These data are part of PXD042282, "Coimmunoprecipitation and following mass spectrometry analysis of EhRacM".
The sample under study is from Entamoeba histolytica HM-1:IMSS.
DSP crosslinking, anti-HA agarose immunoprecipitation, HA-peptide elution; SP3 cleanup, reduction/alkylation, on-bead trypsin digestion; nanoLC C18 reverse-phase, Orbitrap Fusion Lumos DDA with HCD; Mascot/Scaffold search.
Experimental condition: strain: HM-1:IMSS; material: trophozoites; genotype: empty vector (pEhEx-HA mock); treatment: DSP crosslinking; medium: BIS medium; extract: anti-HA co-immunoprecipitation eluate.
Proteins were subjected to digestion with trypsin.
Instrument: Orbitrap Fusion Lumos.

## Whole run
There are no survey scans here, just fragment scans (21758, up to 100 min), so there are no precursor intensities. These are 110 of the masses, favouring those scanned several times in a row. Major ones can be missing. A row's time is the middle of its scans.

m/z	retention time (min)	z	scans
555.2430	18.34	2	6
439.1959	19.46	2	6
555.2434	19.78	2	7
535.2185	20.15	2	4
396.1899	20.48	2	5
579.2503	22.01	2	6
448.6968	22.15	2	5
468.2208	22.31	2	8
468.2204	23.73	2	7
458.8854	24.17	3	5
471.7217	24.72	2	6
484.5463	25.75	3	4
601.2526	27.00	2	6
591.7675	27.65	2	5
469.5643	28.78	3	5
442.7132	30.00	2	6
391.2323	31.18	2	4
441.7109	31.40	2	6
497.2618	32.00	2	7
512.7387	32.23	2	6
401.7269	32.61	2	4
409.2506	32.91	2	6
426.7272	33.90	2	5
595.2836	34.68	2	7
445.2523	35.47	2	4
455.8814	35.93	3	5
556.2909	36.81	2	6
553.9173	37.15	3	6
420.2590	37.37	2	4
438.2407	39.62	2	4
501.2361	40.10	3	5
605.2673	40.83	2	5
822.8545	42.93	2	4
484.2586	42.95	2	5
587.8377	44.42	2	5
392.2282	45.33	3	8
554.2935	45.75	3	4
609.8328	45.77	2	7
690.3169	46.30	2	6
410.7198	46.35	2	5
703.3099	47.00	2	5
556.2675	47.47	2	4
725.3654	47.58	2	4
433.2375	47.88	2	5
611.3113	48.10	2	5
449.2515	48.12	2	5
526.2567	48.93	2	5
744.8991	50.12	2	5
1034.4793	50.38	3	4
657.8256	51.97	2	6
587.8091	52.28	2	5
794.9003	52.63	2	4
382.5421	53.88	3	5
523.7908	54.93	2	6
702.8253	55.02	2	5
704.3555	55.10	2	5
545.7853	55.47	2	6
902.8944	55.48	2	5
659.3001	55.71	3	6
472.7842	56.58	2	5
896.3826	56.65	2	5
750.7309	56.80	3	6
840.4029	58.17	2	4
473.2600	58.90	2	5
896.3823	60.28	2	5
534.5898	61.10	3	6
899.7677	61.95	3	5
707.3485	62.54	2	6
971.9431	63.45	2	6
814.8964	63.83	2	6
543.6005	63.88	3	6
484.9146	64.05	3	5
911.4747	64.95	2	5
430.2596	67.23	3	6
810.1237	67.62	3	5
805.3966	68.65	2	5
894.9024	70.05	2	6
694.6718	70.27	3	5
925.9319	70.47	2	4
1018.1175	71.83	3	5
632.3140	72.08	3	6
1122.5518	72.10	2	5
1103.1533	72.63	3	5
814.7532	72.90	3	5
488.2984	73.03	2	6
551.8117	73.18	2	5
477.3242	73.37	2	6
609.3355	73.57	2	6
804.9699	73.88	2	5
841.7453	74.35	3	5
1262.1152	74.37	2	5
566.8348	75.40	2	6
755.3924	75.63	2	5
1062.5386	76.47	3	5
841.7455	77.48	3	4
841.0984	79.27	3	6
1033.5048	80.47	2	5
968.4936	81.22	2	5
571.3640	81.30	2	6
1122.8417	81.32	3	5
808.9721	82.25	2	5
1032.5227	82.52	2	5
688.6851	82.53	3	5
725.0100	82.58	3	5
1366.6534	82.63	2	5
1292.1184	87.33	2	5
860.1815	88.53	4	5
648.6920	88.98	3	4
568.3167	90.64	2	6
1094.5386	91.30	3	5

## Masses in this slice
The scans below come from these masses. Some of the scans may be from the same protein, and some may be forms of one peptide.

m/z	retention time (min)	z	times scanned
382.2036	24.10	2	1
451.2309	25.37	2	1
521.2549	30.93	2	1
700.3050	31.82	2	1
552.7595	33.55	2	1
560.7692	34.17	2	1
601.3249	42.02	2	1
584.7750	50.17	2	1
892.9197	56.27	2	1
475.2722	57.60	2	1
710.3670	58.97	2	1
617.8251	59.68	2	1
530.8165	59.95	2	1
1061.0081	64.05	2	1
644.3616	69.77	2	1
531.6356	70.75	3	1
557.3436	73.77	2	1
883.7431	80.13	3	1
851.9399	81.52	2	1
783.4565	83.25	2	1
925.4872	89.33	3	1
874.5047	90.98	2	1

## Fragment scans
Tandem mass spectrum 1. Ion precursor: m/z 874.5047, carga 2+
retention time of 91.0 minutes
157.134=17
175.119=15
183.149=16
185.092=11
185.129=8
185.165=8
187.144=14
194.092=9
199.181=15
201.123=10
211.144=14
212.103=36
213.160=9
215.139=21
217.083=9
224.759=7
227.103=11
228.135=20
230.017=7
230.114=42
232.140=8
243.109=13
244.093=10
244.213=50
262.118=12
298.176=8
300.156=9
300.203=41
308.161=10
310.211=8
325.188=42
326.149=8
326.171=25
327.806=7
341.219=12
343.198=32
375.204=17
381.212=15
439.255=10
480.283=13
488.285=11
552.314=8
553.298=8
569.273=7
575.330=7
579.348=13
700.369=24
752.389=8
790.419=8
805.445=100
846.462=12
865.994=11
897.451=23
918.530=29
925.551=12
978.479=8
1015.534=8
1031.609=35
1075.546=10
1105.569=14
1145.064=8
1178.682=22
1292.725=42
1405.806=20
Top candidate: QTIINFLLPEVVSFK [near certain, 99%]
Fragment ions: 381.212: y3, 480.283: y4, 579.348: y5, 805.445: y7, 918.530: y8, 1031.609: y9, 1178.682: y10, 1292.725: y11, 1405.806: y12, 230.114: b2, 343.198: b3, 212.103: b2-H2O, 325.188: b3-H2O, 326.171: b3-NH3, 439.255: b4-NH3, 552.314: b5-H2O, 553.298: b5-NH3, 700.369: b6-NH3, 925.551: b8-H2O, 865.994: parent-NH3²⁺, 183.149: internal-LP-CO, 187.144: internal-TI-CO, 211.144: internal-LP, 215.139: internal-TI, 227.103: internal-PE, 228.135: internal-IN, 262.118: internal-NF, 341.219: internal-IIN, 375.204: internal-INF, 488.285: internal-IINF

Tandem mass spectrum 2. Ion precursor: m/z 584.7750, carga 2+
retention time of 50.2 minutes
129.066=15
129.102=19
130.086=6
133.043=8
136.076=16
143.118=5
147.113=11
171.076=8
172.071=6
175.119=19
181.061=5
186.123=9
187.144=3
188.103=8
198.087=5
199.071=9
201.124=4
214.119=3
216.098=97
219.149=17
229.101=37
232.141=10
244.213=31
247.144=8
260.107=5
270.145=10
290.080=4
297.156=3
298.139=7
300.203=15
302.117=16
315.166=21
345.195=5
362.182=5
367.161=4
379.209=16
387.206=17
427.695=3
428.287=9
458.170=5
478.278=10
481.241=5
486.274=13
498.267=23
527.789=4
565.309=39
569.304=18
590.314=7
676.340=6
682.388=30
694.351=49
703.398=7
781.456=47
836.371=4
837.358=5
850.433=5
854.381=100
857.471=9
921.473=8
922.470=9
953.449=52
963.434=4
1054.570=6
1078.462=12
Top candidate: TNVC(cam)ESVFGR [near certain, 99%]
Fragment ions: 175.119: y1, 232.141: y2, 379.209: y3, 478.278: y4, 565.309: y5, 694.351: y6, 854.381: y7, 427.695: y7²⁺, 953.449: y8, 216.098: b2, 315.166: b3, 362.182: y3-NH3, 676.340: y6-H2O, 836.371: y7-H2O, 837.358: y7-NH3, 198.087: b2-H2O, 199.071: b2-NH3, 297.156: b3-H2O, 298.139: b3-NH3, 458.170: b4-NH3, 188.103: a2, 186.123: internal-NV-CO, 214.119: internal-NV, 219.149: internal-VF-CO, 247.144: internal-VF, 260.107: internal-VC(cam), 290.080: internal-C(cam)E, 133.043: C(cam) immonium

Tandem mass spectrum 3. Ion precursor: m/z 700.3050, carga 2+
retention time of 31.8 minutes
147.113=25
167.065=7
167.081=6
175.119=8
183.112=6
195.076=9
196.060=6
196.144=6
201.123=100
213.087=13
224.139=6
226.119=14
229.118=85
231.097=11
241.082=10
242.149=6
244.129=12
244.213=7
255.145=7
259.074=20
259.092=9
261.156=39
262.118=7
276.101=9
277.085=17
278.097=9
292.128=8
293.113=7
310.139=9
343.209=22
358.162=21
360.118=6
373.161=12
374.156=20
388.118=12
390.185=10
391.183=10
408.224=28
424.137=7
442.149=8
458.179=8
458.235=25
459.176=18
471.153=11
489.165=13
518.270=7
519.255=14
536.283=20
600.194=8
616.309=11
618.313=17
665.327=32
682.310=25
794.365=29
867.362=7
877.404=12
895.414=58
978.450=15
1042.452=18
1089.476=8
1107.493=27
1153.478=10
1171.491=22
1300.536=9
Top candidate: VEEM(ox)TEEQFNK [near certain, 99%]
Fragment ions: 147.113: y1, 261.156: y2, 408.224: y3, 536.283: y4, 665.327: y5, 794.365: y6, 895.414: y7, 1042.452: y8, 1171.491: y9, 1300.536: y10, 229.118: b2, 358.162: b3, 244.129: y2-NH3, 518.270: y4-H2O, 519.255: y4-NH3, 877.404: y7-H2O, 978.450: y8-CH4SO, 1107.493: y9-CH4SO, 1153.478: y9-H2O, 201.123: a2, 213.087: internal-TE-H2O, 231.097: internal-TE, 241.082: internal-EE-H2O, 259.074: internal-EM(ox)-H2O, 259.092: internal-EE, 262.118: internal-FN, 277.085: internal-EM(ox)

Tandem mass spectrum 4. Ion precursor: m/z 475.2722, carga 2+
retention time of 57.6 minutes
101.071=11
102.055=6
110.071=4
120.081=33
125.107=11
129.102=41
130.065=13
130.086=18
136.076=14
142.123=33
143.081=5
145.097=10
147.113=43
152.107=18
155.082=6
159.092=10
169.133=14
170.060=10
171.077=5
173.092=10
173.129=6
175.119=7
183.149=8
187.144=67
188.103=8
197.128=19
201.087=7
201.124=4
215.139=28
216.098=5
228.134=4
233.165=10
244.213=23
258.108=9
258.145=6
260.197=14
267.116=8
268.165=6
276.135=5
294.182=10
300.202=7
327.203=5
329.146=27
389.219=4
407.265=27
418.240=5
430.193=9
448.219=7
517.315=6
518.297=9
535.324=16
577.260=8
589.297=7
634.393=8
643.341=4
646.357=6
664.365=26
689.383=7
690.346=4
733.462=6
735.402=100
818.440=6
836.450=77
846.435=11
Top candidate: LTAEQFLK [near certain, 99%]
Fragment ions: 147.113: y1, 260.197: y2, 407.265: y3, 535.324: y4, 268.165: y4²⁺, 664.365: y5, 735.402: y6, 836.450: y7, 215.139: b2, 690.346: b6, 129.102: y1-H2O, 130.086: y1-NH3, 517.315: y4-H2O, 518.297: y4-NH3, 646.357: y5-H2O, 818.440: y7-H2O, 197.128: b2-H2O, 187.144: a2, 145.097: internal-TA-CO, 155.082: internal-TA-H2O, 173.092: internal-TA, 201.087: internal-AE, 258.108: internal-EQ, 276.135: internal-QF, 329.146: internal-AEQ, 389.219: internal-QFL, 430.193: internal-TAEQ, 101.071: Q immonium, 102.055: E immonium, 120.081: F immonium

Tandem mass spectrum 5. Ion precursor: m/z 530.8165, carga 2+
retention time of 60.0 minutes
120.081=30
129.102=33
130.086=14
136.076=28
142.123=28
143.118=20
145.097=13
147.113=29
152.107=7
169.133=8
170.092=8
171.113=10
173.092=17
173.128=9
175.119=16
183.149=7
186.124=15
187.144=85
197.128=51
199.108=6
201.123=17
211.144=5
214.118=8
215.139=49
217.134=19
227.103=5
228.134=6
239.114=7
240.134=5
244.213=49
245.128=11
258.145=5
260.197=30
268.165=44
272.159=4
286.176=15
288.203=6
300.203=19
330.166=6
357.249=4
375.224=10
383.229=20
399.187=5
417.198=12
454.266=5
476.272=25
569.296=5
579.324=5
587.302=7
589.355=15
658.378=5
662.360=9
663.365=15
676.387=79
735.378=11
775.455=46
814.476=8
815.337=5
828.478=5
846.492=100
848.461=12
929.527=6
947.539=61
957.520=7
Top candidate: ITAVSLTDLK [near certain, 99%]
Fragment ions: 147.113: y1, 260.197: y2, 375.224: y3, 476.272: y4, 589.355: y5, 676.387: y6, 775.455: y7, 846.492: y8, 947.539: y9, 215.139: b2, 286.176: b3, 129.102: y1-H2O, 130.086: y1-NH3, 658.378: y6-H2O, 828.478: y8-H2O, 929.527: y9-H2O, 197.128: b2-H2O, 268.165: b3-H2O, 454.266: b5-H2O, 187.144: a2, 143.118: internal-AV-CO, 145.097: internal-TA-CO, 171.113: internal-AV, 173.092: internal-TA, 173.128: internal-SL-CO, 201.123: internal-SL, 240.134: internal-AVS-H2O, 258.145: internal-AVS, 272.159: internal-TAV, 330.166: internal-LTD, 417.198: internal-SLTD

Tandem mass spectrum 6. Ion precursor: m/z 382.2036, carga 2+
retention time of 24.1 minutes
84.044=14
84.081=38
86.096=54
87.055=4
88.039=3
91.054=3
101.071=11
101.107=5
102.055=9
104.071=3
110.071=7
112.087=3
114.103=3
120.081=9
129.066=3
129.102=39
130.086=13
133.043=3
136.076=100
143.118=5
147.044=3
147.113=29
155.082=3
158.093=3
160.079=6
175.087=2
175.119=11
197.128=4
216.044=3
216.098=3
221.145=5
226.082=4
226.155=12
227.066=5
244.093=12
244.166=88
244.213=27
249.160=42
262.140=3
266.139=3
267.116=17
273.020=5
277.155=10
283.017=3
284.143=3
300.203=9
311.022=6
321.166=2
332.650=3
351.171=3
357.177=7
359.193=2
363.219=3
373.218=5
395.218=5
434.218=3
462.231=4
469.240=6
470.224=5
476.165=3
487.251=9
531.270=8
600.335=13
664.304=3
Top candidate: unassigned

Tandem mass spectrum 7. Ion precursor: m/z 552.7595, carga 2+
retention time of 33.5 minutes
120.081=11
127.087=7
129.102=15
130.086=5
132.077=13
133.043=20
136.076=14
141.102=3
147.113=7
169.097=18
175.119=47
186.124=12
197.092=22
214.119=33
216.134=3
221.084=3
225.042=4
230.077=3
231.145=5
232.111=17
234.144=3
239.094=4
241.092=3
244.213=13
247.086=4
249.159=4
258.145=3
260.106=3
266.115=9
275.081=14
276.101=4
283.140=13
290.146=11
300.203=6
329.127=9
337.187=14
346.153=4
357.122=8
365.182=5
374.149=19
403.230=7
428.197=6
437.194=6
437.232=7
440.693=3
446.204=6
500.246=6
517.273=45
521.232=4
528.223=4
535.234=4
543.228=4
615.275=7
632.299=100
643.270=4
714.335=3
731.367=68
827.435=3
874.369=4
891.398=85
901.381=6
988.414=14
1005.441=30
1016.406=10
Top candidate: VNC(cam)VDNLDR [near certain, 99%]
Fragment ions: 175.119: y1, 290.146: y2, 403.230: y3, 517.273: y4, 632.299: y5, 731.367: y6, 891.398: y7, 446.204: y7²⁺, 1005.441: y8, 214.119: b2, 374.149: b3, 500.246: y4-NH3, 615.275: y5-NH3, 714.335: y6-NH3, 874.369: y7-NH3, 437.194: y7-H2O²⁺, 988.414: y8-NH3, 197.092: b2-NH3, 357.122: b3-NH3, 186.124: a2, 346.153: a3, 230.077: internal-DN, 232.111: internal-C(cam)V-CO, 247.086: internal-NC(cam)-CO, 260.106: internal-C(cam)V, 275.081: internal-NC(cam), 133.043: C(cam) immonium

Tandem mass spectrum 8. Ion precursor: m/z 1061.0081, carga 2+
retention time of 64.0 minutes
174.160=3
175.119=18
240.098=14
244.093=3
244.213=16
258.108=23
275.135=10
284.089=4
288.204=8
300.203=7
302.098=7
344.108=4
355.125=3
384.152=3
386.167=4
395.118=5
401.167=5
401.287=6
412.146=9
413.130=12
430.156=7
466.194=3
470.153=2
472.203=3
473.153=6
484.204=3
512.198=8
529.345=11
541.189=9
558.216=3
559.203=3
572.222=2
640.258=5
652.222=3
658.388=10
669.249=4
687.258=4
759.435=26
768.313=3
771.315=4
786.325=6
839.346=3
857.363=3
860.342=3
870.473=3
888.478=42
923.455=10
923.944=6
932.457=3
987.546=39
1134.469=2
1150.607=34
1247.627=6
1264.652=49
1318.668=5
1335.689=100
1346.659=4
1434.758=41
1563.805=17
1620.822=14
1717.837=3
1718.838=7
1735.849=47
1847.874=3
Top candidate: GAEQN(deam)GEVANYVETEQIIR [near certain, 99%]
Fragment ions: 175.119: y1, 288.204: y2, 401.287: y3, 529.345: y4, 658.388: y5, 759.435: y6, 888.478: y7, 987.546: y8, 1150.607: y9, 1264.652: y10, 1335.689: y11, 1434.758: y12, 1563.805: y13, 1620.822: y14, 1735.849: y15, 932.457: y16²⁺, 258.108: b3, 386.167: b4, 558.216: b6, 687.258: b7, 786.325: b8, 857.363: b9, 1134.469: b11, 870.473: y7-H2O, 1247.627: y10-NH3, 1318.668: y11-NH3, 1717.837: y15-H2O, 923.455: y16-H2O²⁺, 923.944: y16-NH3²⁺, 240.098: b3-H2O, 541.189: b6-NH3, 669.249: b7-H2O, 768.313: b8-H2O, 839.346: b9-H2O, 244.093: internal-QN(deam), 284.089: internal-N(deam)GE-H2O, 302.098: internal-N(deam)GE, 401.167: internal-N(deam)GEV, 430.156: internal-EQN(deam)G

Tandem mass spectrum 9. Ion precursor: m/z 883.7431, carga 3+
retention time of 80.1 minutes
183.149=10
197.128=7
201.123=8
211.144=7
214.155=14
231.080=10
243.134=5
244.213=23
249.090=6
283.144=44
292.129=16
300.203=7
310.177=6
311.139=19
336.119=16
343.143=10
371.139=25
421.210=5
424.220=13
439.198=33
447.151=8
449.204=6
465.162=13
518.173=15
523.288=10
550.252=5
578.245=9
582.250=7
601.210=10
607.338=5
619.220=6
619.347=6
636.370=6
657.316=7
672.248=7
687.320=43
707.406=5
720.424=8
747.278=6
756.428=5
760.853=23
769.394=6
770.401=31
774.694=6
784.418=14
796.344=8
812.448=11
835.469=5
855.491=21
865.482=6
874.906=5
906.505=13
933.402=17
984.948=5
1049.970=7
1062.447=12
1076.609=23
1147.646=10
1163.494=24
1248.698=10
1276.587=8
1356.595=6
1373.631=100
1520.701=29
Top candidate: FYQIEGYDIFPITEHEEESFR [near certain, 99%]
Fragment ions: 796.344: y6, 933.402: y7, 1062.447: y8, 1163.494: y9, 582.250: y9²⁺, 687.320: y11²⁺, 1520.701: y12, 760.853: y12²⁺, 874.906: y14²⁺, 984.948: y16²⁺, 311.139: b2, 439.198: b3, 1276.587: b10, 1373.631: b11, 283.144: a2, 183.149: internal-PI-CO, 211.144: internal-PI, 243.134: internal-IE, 292.129: internal-YQ, 336.119: internal-GYD, 449.204: internal-GYDI, 465.162: internal-EGYD

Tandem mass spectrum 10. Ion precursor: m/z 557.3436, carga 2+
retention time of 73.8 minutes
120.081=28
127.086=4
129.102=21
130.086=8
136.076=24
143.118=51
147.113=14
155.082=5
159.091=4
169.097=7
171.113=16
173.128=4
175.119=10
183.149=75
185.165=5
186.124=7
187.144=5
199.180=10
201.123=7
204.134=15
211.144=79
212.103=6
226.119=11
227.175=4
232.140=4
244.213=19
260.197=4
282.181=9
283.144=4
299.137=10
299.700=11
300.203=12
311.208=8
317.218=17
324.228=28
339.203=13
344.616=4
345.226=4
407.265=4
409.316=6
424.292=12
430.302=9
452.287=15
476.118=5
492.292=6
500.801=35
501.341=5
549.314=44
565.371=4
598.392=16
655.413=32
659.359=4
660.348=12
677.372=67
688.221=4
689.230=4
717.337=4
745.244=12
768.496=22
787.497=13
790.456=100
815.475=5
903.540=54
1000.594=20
Top candidate: LPIIQGFIGR [near certain, 99%]
Fragment ions: 175.119: y1, 232.140: y2, 345.226: y3, 492.292: y4, 549.314: y5, 677.372: y6, 790.456: y7, 903.540: y8, 1000.594: y9, 500.801: y9²⁺, 211.144: b2, 324.228: b3, 565.371: b5, 660.348: y6-NH3, 183.149: a2, 143.118: internal-IG-CO, 171.113: internal-IG, 199.180: internal-II-CO, 227.175: internal-II, 452.287: internal-PIIQ, 120.081: F immonium

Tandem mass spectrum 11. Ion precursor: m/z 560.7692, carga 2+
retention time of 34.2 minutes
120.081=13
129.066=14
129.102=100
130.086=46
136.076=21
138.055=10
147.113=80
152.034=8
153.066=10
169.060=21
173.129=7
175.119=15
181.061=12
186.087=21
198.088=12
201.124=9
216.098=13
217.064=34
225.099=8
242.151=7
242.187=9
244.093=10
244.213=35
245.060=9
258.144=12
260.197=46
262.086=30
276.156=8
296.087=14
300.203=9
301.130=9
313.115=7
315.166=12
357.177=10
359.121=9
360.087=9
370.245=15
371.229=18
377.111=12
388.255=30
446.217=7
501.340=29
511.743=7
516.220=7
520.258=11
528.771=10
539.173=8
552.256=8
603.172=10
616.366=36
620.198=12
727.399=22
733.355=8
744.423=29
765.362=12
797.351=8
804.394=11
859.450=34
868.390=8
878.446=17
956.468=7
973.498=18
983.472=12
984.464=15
Top candidate: M(ox)NDQDIQLK [near certain, 99%]
Fragment ions: 147.113: y1, 260.197: y2, 388.255: y3, 501.340: y4, 616.366: y5, 744.423: y6, 859.450: y7, 973.498: y8, 262.086: b2, 377.111: b3, 620.198: b5, 129.102: y1-H2O, 130.086: y1-NH3, 242.187: y2-H2O, 370.245: y3-H2O, 371.229: y3-NH3, 727.399: y6-NH3, 956.468: y8-NH3, 198.088: b2-CH4SO, 245.060: b2-NH3, 313.115: b3-CH4SO, 360.087: b3-NH3, 603.172: b5-NH3, 528.771: parent-CH4SO²⁺, 552.256: parent-NH3²⁺, 216.098: internal-DQ-CO, 242.151: internal-IQ, 244.093: internal-DQ, 357.177: internal-QDI, 359.121: internal-DQD

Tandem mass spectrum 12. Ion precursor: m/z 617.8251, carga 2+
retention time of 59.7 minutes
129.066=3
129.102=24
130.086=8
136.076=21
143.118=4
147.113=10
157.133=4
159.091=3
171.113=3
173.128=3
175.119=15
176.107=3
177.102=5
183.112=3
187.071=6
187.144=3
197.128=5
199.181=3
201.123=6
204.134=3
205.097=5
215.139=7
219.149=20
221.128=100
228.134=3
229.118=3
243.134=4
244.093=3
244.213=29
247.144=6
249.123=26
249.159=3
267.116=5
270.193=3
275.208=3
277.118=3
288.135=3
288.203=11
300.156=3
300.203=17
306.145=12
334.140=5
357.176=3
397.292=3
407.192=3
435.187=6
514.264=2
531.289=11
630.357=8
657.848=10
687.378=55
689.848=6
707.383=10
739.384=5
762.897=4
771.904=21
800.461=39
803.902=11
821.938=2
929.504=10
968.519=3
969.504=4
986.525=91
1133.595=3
Top candidate: TFGELGVNEIR [near certain, 99%]
Fragment ions: 175.119: y1, 288.203: y2, 531.289: y4, 630.357: y5, 687.378: y6, 800.461: y7, 929.504: y8, 986.525: y9, 1133.595: y10, 249.123: b2, 306.145: b3, 435.187: b4, 270.193: y2-H2O, 514.264: y4-NH3, 968.519: y9-H2O, 969.504: y9-NH3, 288.135: b3-H2O, 221.128: a2, 407.192: a4, 143.118: internal-LG-CO, 171.113: internal-LG, 177.102: internal-FG-CO, 187.071: internal-GE, 205.097: internal-FG, 215.139: internal-EL-CO, 243.134: internal-EL, 244.093: internal-NE, 300.156: internal-GEL, 334.140: internal-FGE, 357.176: internal-NEI

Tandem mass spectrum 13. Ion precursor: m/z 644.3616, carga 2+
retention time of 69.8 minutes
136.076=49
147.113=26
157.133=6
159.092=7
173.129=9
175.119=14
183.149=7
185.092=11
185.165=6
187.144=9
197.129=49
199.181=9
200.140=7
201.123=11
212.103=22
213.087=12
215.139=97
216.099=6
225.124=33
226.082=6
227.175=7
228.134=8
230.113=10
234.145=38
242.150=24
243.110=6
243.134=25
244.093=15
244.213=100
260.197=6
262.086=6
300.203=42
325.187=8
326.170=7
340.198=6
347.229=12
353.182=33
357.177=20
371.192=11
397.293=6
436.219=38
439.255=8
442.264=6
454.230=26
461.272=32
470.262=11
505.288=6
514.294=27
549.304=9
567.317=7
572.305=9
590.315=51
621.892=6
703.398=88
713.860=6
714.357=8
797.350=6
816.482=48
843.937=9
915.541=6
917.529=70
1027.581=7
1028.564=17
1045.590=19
Top candidate: ELQTLLENISK [near certain, 99%]
Fragment ions: 147.113: y1, 234.145: y2, 347.229: y3, 461.272: y4, 590.315: y5, 703.398: y6, 816.482: y7, 917.529: y8, 1045.590: y9, 243.134: b2, 371.192: b3, 572.305: y5-H2O, 1027.581: y9-H2O, 1028.564: y9-NH3, 514.294: y9-H2O²⁺, 225.124: b2-H2O, 353.182: b3-H2O, 454.230: b4-H2O, 567.317: b5-H2O, 215.139: a2, 173.129: internal-IS-CO, 199.181: internal-LL-CO, 200.140: internal-NI-CO, 201.123: internal-IS, 212.103: internal-QT-H2O, 216.099: internal-EN-CO, 226.082: internal-EN-H2O, 227.175: internal-LL, 228.134: internal-NI, 230.113: internal-QT, 242.150: internal-LQ, 244.093: internal-EN, 357.177: internal-LEN, 470.262: internal-LLEN

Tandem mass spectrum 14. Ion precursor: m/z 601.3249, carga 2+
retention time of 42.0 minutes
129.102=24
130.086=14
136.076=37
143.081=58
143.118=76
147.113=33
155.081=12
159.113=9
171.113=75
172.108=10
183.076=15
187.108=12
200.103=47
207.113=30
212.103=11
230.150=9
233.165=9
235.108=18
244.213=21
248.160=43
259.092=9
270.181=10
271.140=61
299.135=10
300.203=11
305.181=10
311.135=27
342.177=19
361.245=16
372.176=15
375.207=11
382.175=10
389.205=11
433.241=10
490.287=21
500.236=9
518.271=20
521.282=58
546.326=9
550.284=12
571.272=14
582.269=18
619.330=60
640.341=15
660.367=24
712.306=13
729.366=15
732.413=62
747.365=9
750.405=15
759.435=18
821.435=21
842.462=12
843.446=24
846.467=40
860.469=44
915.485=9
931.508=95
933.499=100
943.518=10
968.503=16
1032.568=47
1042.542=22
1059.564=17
Top candidate: AAQAQIEEITK [near certain, 99%]
Fragment ions: 147.113: y1, 248.160: y2, 361.245: y3, 490.287: y4, 619.330: y5, 732.413: y6, 860.469: y7, 931.508: y8, 1059.564: y9, 143.081: b2, 271.140: b3, 342.177: b4, 129.102: y1-H2O, 130.086: y1-NH3, 230.150: y2-H2O, 842.462: y7-H2O, 843.446: y7-NH3, 1042.542: y9-NH3, 521.282: y9-H2O²⁺, 172.108: internal-AQ-CO, 200.103: internal-AQ, 259.092: internal-EE, 372.176: internal-IEE, 500.236: internal-QIEE
Probable second peptide in the scan: AVVSSVNLQGTK, 2+, precursor 601.84. Ions: 171.113: b2, 270.181: b3, 305.181: y3, 433.241: y4, 546.326: y5, 660.367: y6, 759.435: y7, 846.467: y8, 933.499: y9, 1032.568: y10

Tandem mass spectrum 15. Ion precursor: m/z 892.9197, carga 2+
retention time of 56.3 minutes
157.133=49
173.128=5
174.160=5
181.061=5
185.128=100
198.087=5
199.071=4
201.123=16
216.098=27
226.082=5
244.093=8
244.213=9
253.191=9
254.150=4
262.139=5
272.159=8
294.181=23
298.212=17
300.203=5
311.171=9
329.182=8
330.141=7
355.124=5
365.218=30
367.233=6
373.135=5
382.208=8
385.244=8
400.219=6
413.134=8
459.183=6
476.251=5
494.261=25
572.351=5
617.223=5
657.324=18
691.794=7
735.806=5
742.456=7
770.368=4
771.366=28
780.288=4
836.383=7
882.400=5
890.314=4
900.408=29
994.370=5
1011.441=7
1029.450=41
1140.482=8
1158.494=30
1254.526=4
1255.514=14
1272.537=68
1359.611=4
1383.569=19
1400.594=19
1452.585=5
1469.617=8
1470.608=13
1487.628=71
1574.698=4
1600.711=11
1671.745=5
Top candidate: IAISQNEEENYEAFK [near certain, 99%]
Fragment ions: 294.181: y2, 365.218: y3, 494.261: y4, 657.324: y5, 771.366: y6, 900.408: y7, 1029.450: y8, 1158.494: y9, 1272.537: y10, 1400.594: y11, 1487.628: y12, 1600.711: y13, 1671.745: y14, 836.383: y14²⁺, 185.128: b2, 298.212: b3, 385.244: b4, 476.251: y4-H2O, 882.400: y7-H2O, 1011.441: y8-H2O, 1140.482: y9-H2O, 1254.526: y10-H2O, 1255.514: y10-NH3, 1383.569: y11-NH3, 691.794: y11-H2O²⁺, 1469.617: y12-H2O, 1470.608: y12-NH3, 735.806: y12-NH3²⁺, 367.233: b4-H2O, 157.133: a2, 173.128: internal-IS-CO, 198.087: internal-SQ-H2O, 201.123: internal-IS, 216.098: internal-SQ, 226.082: internal-NE-H2O, 244.093: internal-NE, 254.150: internal-AIS-H2O, 272.159: internal-AIS, 311.171: internal-ISQ-H2O, 329.182: internal-ISQ, 330.141: internal-SQN, 355.124: internal-NEE-H2O, 373.135: internal-NEE, 400.219: internal-AISQ, 459.183: internal-SQNE

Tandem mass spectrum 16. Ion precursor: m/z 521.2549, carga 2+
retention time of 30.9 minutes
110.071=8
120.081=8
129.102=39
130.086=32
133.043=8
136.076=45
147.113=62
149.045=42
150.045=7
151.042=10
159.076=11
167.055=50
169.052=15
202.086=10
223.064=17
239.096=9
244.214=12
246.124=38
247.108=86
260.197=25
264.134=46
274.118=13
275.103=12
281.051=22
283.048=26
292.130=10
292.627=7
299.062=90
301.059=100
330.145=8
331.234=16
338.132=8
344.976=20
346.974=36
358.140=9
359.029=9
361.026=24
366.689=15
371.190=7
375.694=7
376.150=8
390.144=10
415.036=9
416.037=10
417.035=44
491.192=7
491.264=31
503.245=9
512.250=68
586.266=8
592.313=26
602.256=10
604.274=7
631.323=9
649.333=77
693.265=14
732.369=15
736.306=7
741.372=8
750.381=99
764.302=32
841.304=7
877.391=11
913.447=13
Top candidate: QYTGTC(cam)ALK [near certain, 99%]
Fragment ions: 147.113: y1, 260.197: y2, 331.234: y3, 491.264: y4, 592.313: y5, 649.333: y6, 750.381: y7, 375.694: y7²⁺, 913.447: y8, 292.130: b2, 129.102: y1-H2O, 130.086: y1-NH3, 631.323: y6-H2O, 732.369: y7-H2O, 366.689: y7-H2O²⁺, 274.118: b2-H2O, 275.103: b2-NH3, 376.150: b3-NH3, 693.265: b6-H2O, 764.302: b7-H2O, 877.391: b8-H2O, 264.134: a2, 512.250: parent-H2O²⁺, 159.076: internal-TG, 390.144: internal-GTC(cam)A, 133.043: C(cam) immonium, 136.076: Y immonium

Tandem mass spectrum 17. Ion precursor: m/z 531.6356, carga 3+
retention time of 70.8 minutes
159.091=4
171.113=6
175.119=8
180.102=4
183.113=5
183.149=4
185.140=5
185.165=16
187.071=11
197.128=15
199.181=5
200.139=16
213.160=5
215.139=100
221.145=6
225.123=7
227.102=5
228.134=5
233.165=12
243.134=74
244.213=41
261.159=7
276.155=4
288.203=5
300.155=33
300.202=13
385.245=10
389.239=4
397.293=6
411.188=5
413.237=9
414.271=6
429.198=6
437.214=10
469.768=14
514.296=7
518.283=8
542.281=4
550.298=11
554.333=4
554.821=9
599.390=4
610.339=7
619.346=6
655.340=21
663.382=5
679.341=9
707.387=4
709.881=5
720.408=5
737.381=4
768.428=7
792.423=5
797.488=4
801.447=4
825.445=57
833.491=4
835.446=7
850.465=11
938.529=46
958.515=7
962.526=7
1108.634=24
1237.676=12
Top candidate: IEIEGIIGIHELEK [near certain, 99%]
Fragment ions: 276.155: y2, 389.239: y3, 518.283: y4, 655.340: y5, 768.428: y6, 825.445: y7, 938.529: y8, 469.768: y8²⁺, 1108.634: y10, 554.821: y10²⁺, 1237.676: y11, 619.346: y11²⁺, 243.134: b2, 542.281: b5, 610.339: y11-H2O²⁺, 225.123: b2-H2O, 215.139: a2, 171.113: internal-GI, 187.071: internal-EG, 300.155: internal-IEG, 413.237: internal-IEGI, 429.198: internal-EIEG, 437.214: internal-GIHE

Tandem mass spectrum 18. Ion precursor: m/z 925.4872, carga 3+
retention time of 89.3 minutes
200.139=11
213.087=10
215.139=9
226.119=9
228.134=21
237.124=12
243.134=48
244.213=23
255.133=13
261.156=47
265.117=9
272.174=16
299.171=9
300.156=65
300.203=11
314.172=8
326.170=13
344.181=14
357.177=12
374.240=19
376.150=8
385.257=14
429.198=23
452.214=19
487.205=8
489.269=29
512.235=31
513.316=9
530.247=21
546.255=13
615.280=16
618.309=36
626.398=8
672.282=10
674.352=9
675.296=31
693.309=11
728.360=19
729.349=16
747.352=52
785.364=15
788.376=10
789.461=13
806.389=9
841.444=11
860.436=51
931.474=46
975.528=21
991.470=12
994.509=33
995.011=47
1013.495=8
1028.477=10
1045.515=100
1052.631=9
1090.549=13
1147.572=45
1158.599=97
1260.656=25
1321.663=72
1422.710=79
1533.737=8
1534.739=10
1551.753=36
Top candidate: NLEFGILPPQEYILGDGEYLQLPR [near certain, 99%]
Fragment ions: 272.174: y2, 385.257: y3, 513.316: y4, 626.398: y5, 789.461: y6, 975.528: y8, 1090.549: y9, 1147.572: y10, 1260.656: y11, 994.509: y17²⁺, 228.134: b2, 357.177: b3, 674.352: b6, 200.139: a2, 995.011: y17²⁺ M+1
Probable second peptide in the scan: DALETYLNALEEDINK, 2+, precursor 925.96. Ions: 261.156: y2, 300.156: b3, 374.240: y3, 429.198: b4, 489.269: y4, 530.247: b5, 618.309: y5, 693.309: b6, 747.352: y6, 806.389: b7, 860.436: y7, 931.474: y8, 991.470: b9, 1045.515: y9, 1158.599: y10, 1321.663: y11, 1422.710: y12, 1551.753: y13

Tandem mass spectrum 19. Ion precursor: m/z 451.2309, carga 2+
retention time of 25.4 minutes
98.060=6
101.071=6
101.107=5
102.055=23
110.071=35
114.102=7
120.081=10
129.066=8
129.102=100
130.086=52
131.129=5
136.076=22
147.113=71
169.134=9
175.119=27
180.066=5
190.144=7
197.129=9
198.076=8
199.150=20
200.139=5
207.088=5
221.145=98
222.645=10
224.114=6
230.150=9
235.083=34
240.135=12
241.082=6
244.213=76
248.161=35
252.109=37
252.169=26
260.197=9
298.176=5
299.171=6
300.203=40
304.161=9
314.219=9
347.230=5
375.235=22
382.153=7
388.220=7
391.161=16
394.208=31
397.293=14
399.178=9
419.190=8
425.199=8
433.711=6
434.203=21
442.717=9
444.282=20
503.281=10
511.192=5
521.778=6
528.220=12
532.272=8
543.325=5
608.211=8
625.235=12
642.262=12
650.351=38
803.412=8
Top candidate: NHFENIK [near certain, 99%]
Fragment ions: 147.113: y1, 260.197: y2, 503.281: y4, 650.351: y5, 394.208: y6²⁺, 252.109: b2, 399.178: b3, 528.220: b4, 642.262: b5, 129.102: y1-H2O, 130.086: y1-NH3, 235.083: b2-NH3, 382.153: b3-NH3, 511.192: b4-NH3, 625.235: b5-NH3, 224.114: a2, 442.717: parent-NH3²⁺, 391.161: internal-FEN, 101.107: K immonium, 102.055: E immonium, 110.071: H immonium, 120.081: F immonium

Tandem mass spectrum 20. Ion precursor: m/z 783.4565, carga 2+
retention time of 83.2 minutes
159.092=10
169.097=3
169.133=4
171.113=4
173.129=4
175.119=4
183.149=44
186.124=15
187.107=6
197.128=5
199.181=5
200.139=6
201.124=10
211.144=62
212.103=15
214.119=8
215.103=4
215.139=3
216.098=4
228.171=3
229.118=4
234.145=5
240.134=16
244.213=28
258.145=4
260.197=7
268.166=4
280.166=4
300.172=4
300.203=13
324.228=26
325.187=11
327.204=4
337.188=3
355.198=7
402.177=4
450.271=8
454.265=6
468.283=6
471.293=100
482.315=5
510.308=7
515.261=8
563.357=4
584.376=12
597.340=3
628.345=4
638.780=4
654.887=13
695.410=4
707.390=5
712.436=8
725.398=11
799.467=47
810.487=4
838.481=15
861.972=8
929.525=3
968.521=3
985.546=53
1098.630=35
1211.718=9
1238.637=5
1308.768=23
Top candidate: GSIPLLWSQIPNIK [near certain, 99%]
Fragment ions: 260.197: y2, 471.293: y4, 584.376: y5, 712.436: y6, 799.467: y7, 985.546: y8, 1098.630: y9, 1211.718: y10, 1308.768: y11, 654.887: y11²⁺, 258.145: b3, 355.198: b4, 468.283: b5, 454.265: y4-NH3, 695.410: y6-NH3, 968.521: y8-NH3, 240.134: b3-H2O, 337.188: b4-H2O, 450.271: b5-H2O, 563.357: b6-H2O, 327.204: a4, 173.129: internal-SI-CO, 183.149: internal-IP-CO, 201.124: internal-SI, 211.144: internal-IP, 212.103: internal-PN, 216.098: internal-SQ, 300.172: internal-LW, 324.228: internal-IPL, 325.187: internal-IPN, 402.177: internal-WSQ, 510.308: internal-PLLW, 515.261: internal-LWSQ, 597.340: internal-PLLWS, 725.398: internal-PLLWSQ, 159.092: W immonium

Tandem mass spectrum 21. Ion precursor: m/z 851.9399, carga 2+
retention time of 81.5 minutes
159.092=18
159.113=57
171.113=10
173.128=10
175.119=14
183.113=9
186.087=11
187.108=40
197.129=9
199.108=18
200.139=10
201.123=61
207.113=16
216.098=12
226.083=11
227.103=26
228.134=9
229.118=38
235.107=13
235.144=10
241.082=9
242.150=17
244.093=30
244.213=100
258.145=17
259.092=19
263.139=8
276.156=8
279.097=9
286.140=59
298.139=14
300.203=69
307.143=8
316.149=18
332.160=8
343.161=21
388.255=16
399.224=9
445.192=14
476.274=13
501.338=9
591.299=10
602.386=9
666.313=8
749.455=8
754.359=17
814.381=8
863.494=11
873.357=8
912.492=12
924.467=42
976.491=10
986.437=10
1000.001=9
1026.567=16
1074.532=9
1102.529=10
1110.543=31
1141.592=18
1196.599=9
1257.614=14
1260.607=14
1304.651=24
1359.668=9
Top candidate: DIGLYDYNFTILQK [near certain, 99%]
Fragment ions: 388.255: y3, 501.338: y4, 602.386: y5, 749.455: y6, 863.494: y7, 1026.567: y8, 1141.592: y9, 1304.651: y10, 229.118: b2, 286.140: b3, 399.224: b4, 201.123: a2, 258.145: a3

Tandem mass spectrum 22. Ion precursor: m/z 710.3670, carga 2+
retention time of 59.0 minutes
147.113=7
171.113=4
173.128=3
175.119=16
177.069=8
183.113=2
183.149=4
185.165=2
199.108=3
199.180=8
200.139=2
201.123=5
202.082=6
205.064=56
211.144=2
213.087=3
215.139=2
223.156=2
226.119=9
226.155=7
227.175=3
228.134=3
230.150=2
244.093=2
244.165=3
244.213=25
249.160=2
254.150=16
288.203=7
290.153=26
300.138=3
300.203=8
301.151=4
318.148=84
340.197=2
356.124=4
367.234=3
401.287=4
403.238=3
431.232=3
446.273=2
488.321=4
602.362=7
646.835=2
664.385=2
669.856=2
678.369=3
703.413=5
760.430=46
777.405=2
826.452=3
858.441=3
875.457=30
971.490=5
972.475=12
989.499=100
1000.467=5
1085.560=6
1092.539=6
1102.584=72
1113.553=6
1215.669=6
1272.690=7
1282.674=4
Top candidate: M(ox)GLINDGTNSILR [near certain, 99%]
Fragment ions: 175.119: y1, 288.203: y2, 401.287: y3, 488.321: y4, 602.362: y5, 703.413: y6, 760.430: y7, 875.457: y8, 989.499: y9, 1102.584: y10, 1215.669: y11, 1272.690: y12, 205.064: b2, 318.148: b3, 431.232: b4, 971.490: y9-H2O, 972.475: y9-NH3, 1085.560: y10-NH3, 254.150: b3-CH4SO, 300.138: b3-H2O, 367.234: b4-CH4SO, 177.069: a2, 290.153: a3, 403.238: a4, 678.369: parent-CH4SO²⁺, 171.113: internal-GL, 173.128: internal-SI-CO, 183.113: internal-SI-H2O, 199.180: internal-LI-CO, 200.139: internal-IN-CO, 201.123: internal-SI, 202.082: internal-NS, 227.175: internal-LI, 228.134: internal-IN

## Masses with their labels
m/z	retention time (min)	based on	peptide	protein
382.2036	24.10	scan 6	unknown	-
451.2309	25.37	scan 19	NHFENIK	Phosphoinositide phosphatase, putative (C4LW32)
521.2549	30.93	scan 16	QYTGTC(cam)ALK	Phosphoinositide phosphatase, putative (C4LW32)
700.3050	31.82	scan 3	VEEM(ox)TEEQFNK	NAC-A/B domain-containing protein (C4M2W9)
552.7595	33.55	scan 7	VNC(cam)VDNLDR	Phosphoinositide phosphatase, putative (C4LW32)
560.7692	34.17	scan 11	M(ox)NDQDIQLK	Phosphoinositide phosphatase, putative (C4LW32)
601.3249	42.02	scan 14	AAQAQIEEITK	NAC-A/B domain-containing protein (C4M2W9)
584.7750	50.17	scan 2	TNVC(cam)ESVFGR	Phosphoinositide phosphatase, putative (C4LW32)
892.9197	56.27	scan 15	IAISQNEEENYEAFK	Phosphoinositide phosphatase, putative (C4LW32)
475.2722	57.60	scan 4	LTAEQFLK	Phosphoinositide phosphatase, putative (C4LW32)
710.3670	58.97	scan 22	M(ox)GLINDGTNSILR	Phosphoinositide phosphatase, putative (C4LW32)
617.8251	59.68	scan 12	TFGELGVNEIR	HECT-type E3 ubiquitin transferase (C4LYW1)
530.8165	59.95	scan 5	ITAVSLTDLK	Phosphoinositide phosphatase, putative (C4LW32)
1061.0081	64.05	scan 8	GAEQN(deam)GEVANYVETEQIIR	Phosphoinositide phosphatase, putative (C4LW32)
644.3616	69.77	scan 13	ELQTLLENISK	HECT-type E3 ubiquitin transferase (C4LYW1)
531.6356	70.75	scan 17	IEIEGIIGIHELEK	Phosphoinositide phosphatase, putative (C4LW32)
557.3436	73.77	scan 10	LPIIQGFIGR	Phosphoinositide phosphatase, putative (C4LW32)
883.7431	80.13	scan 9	FYQIEGYDIFPITEHEEESFR	Phosphoinositide phosphatase, putative (C4LW32)
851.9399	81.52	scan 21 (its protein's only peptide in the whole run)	DIGLYDYNFTILQK	GTP-binding protein, putative (C4LUN2) (rests on one peptide)
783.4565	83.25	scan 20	GSIPLLWSQIPNIK	Phosphoinositide phosphatase, putative (C4LW32)
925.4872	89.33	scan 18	NLEFGILPPQEYILGDGEYLQLPR	HECT-type E3 ubiquitin transferase (C4LYW1)
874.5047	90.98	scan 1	QTIINFLLPEVVSFK	HECT-type E3 ubiquitin transferase (C4LYW1)

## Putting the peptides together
- Scans 1, 12, 13 and 18: 4 peptides of HECT-type E3 ubiquitin transferase (EHI_010740, C4LYW1). These scans cover residues 708-722, 1540-1574 and 1628-1638 of its 2126 residues.
- Scans 2, 4, 5, 7, 8, 9, 10, 11, 15, 16, 17, 19, 20 and 22: 14 peptides of Phosphoinositide phosphatase, putative (EHI_141860, C4LW32). These scans cover residues 53-66, 87-107, 169-178, 217-235, 248-261, 266-287, 293-302, 319-327, 374-400, 437-445 and 457-469 of its 586 residues.
- Scans 3 and 14: 2 peptides of NAC-A/B domain-containing protein (EHI_048560, C4M2W9). These scans cover residues 120-141 of its 175 residues.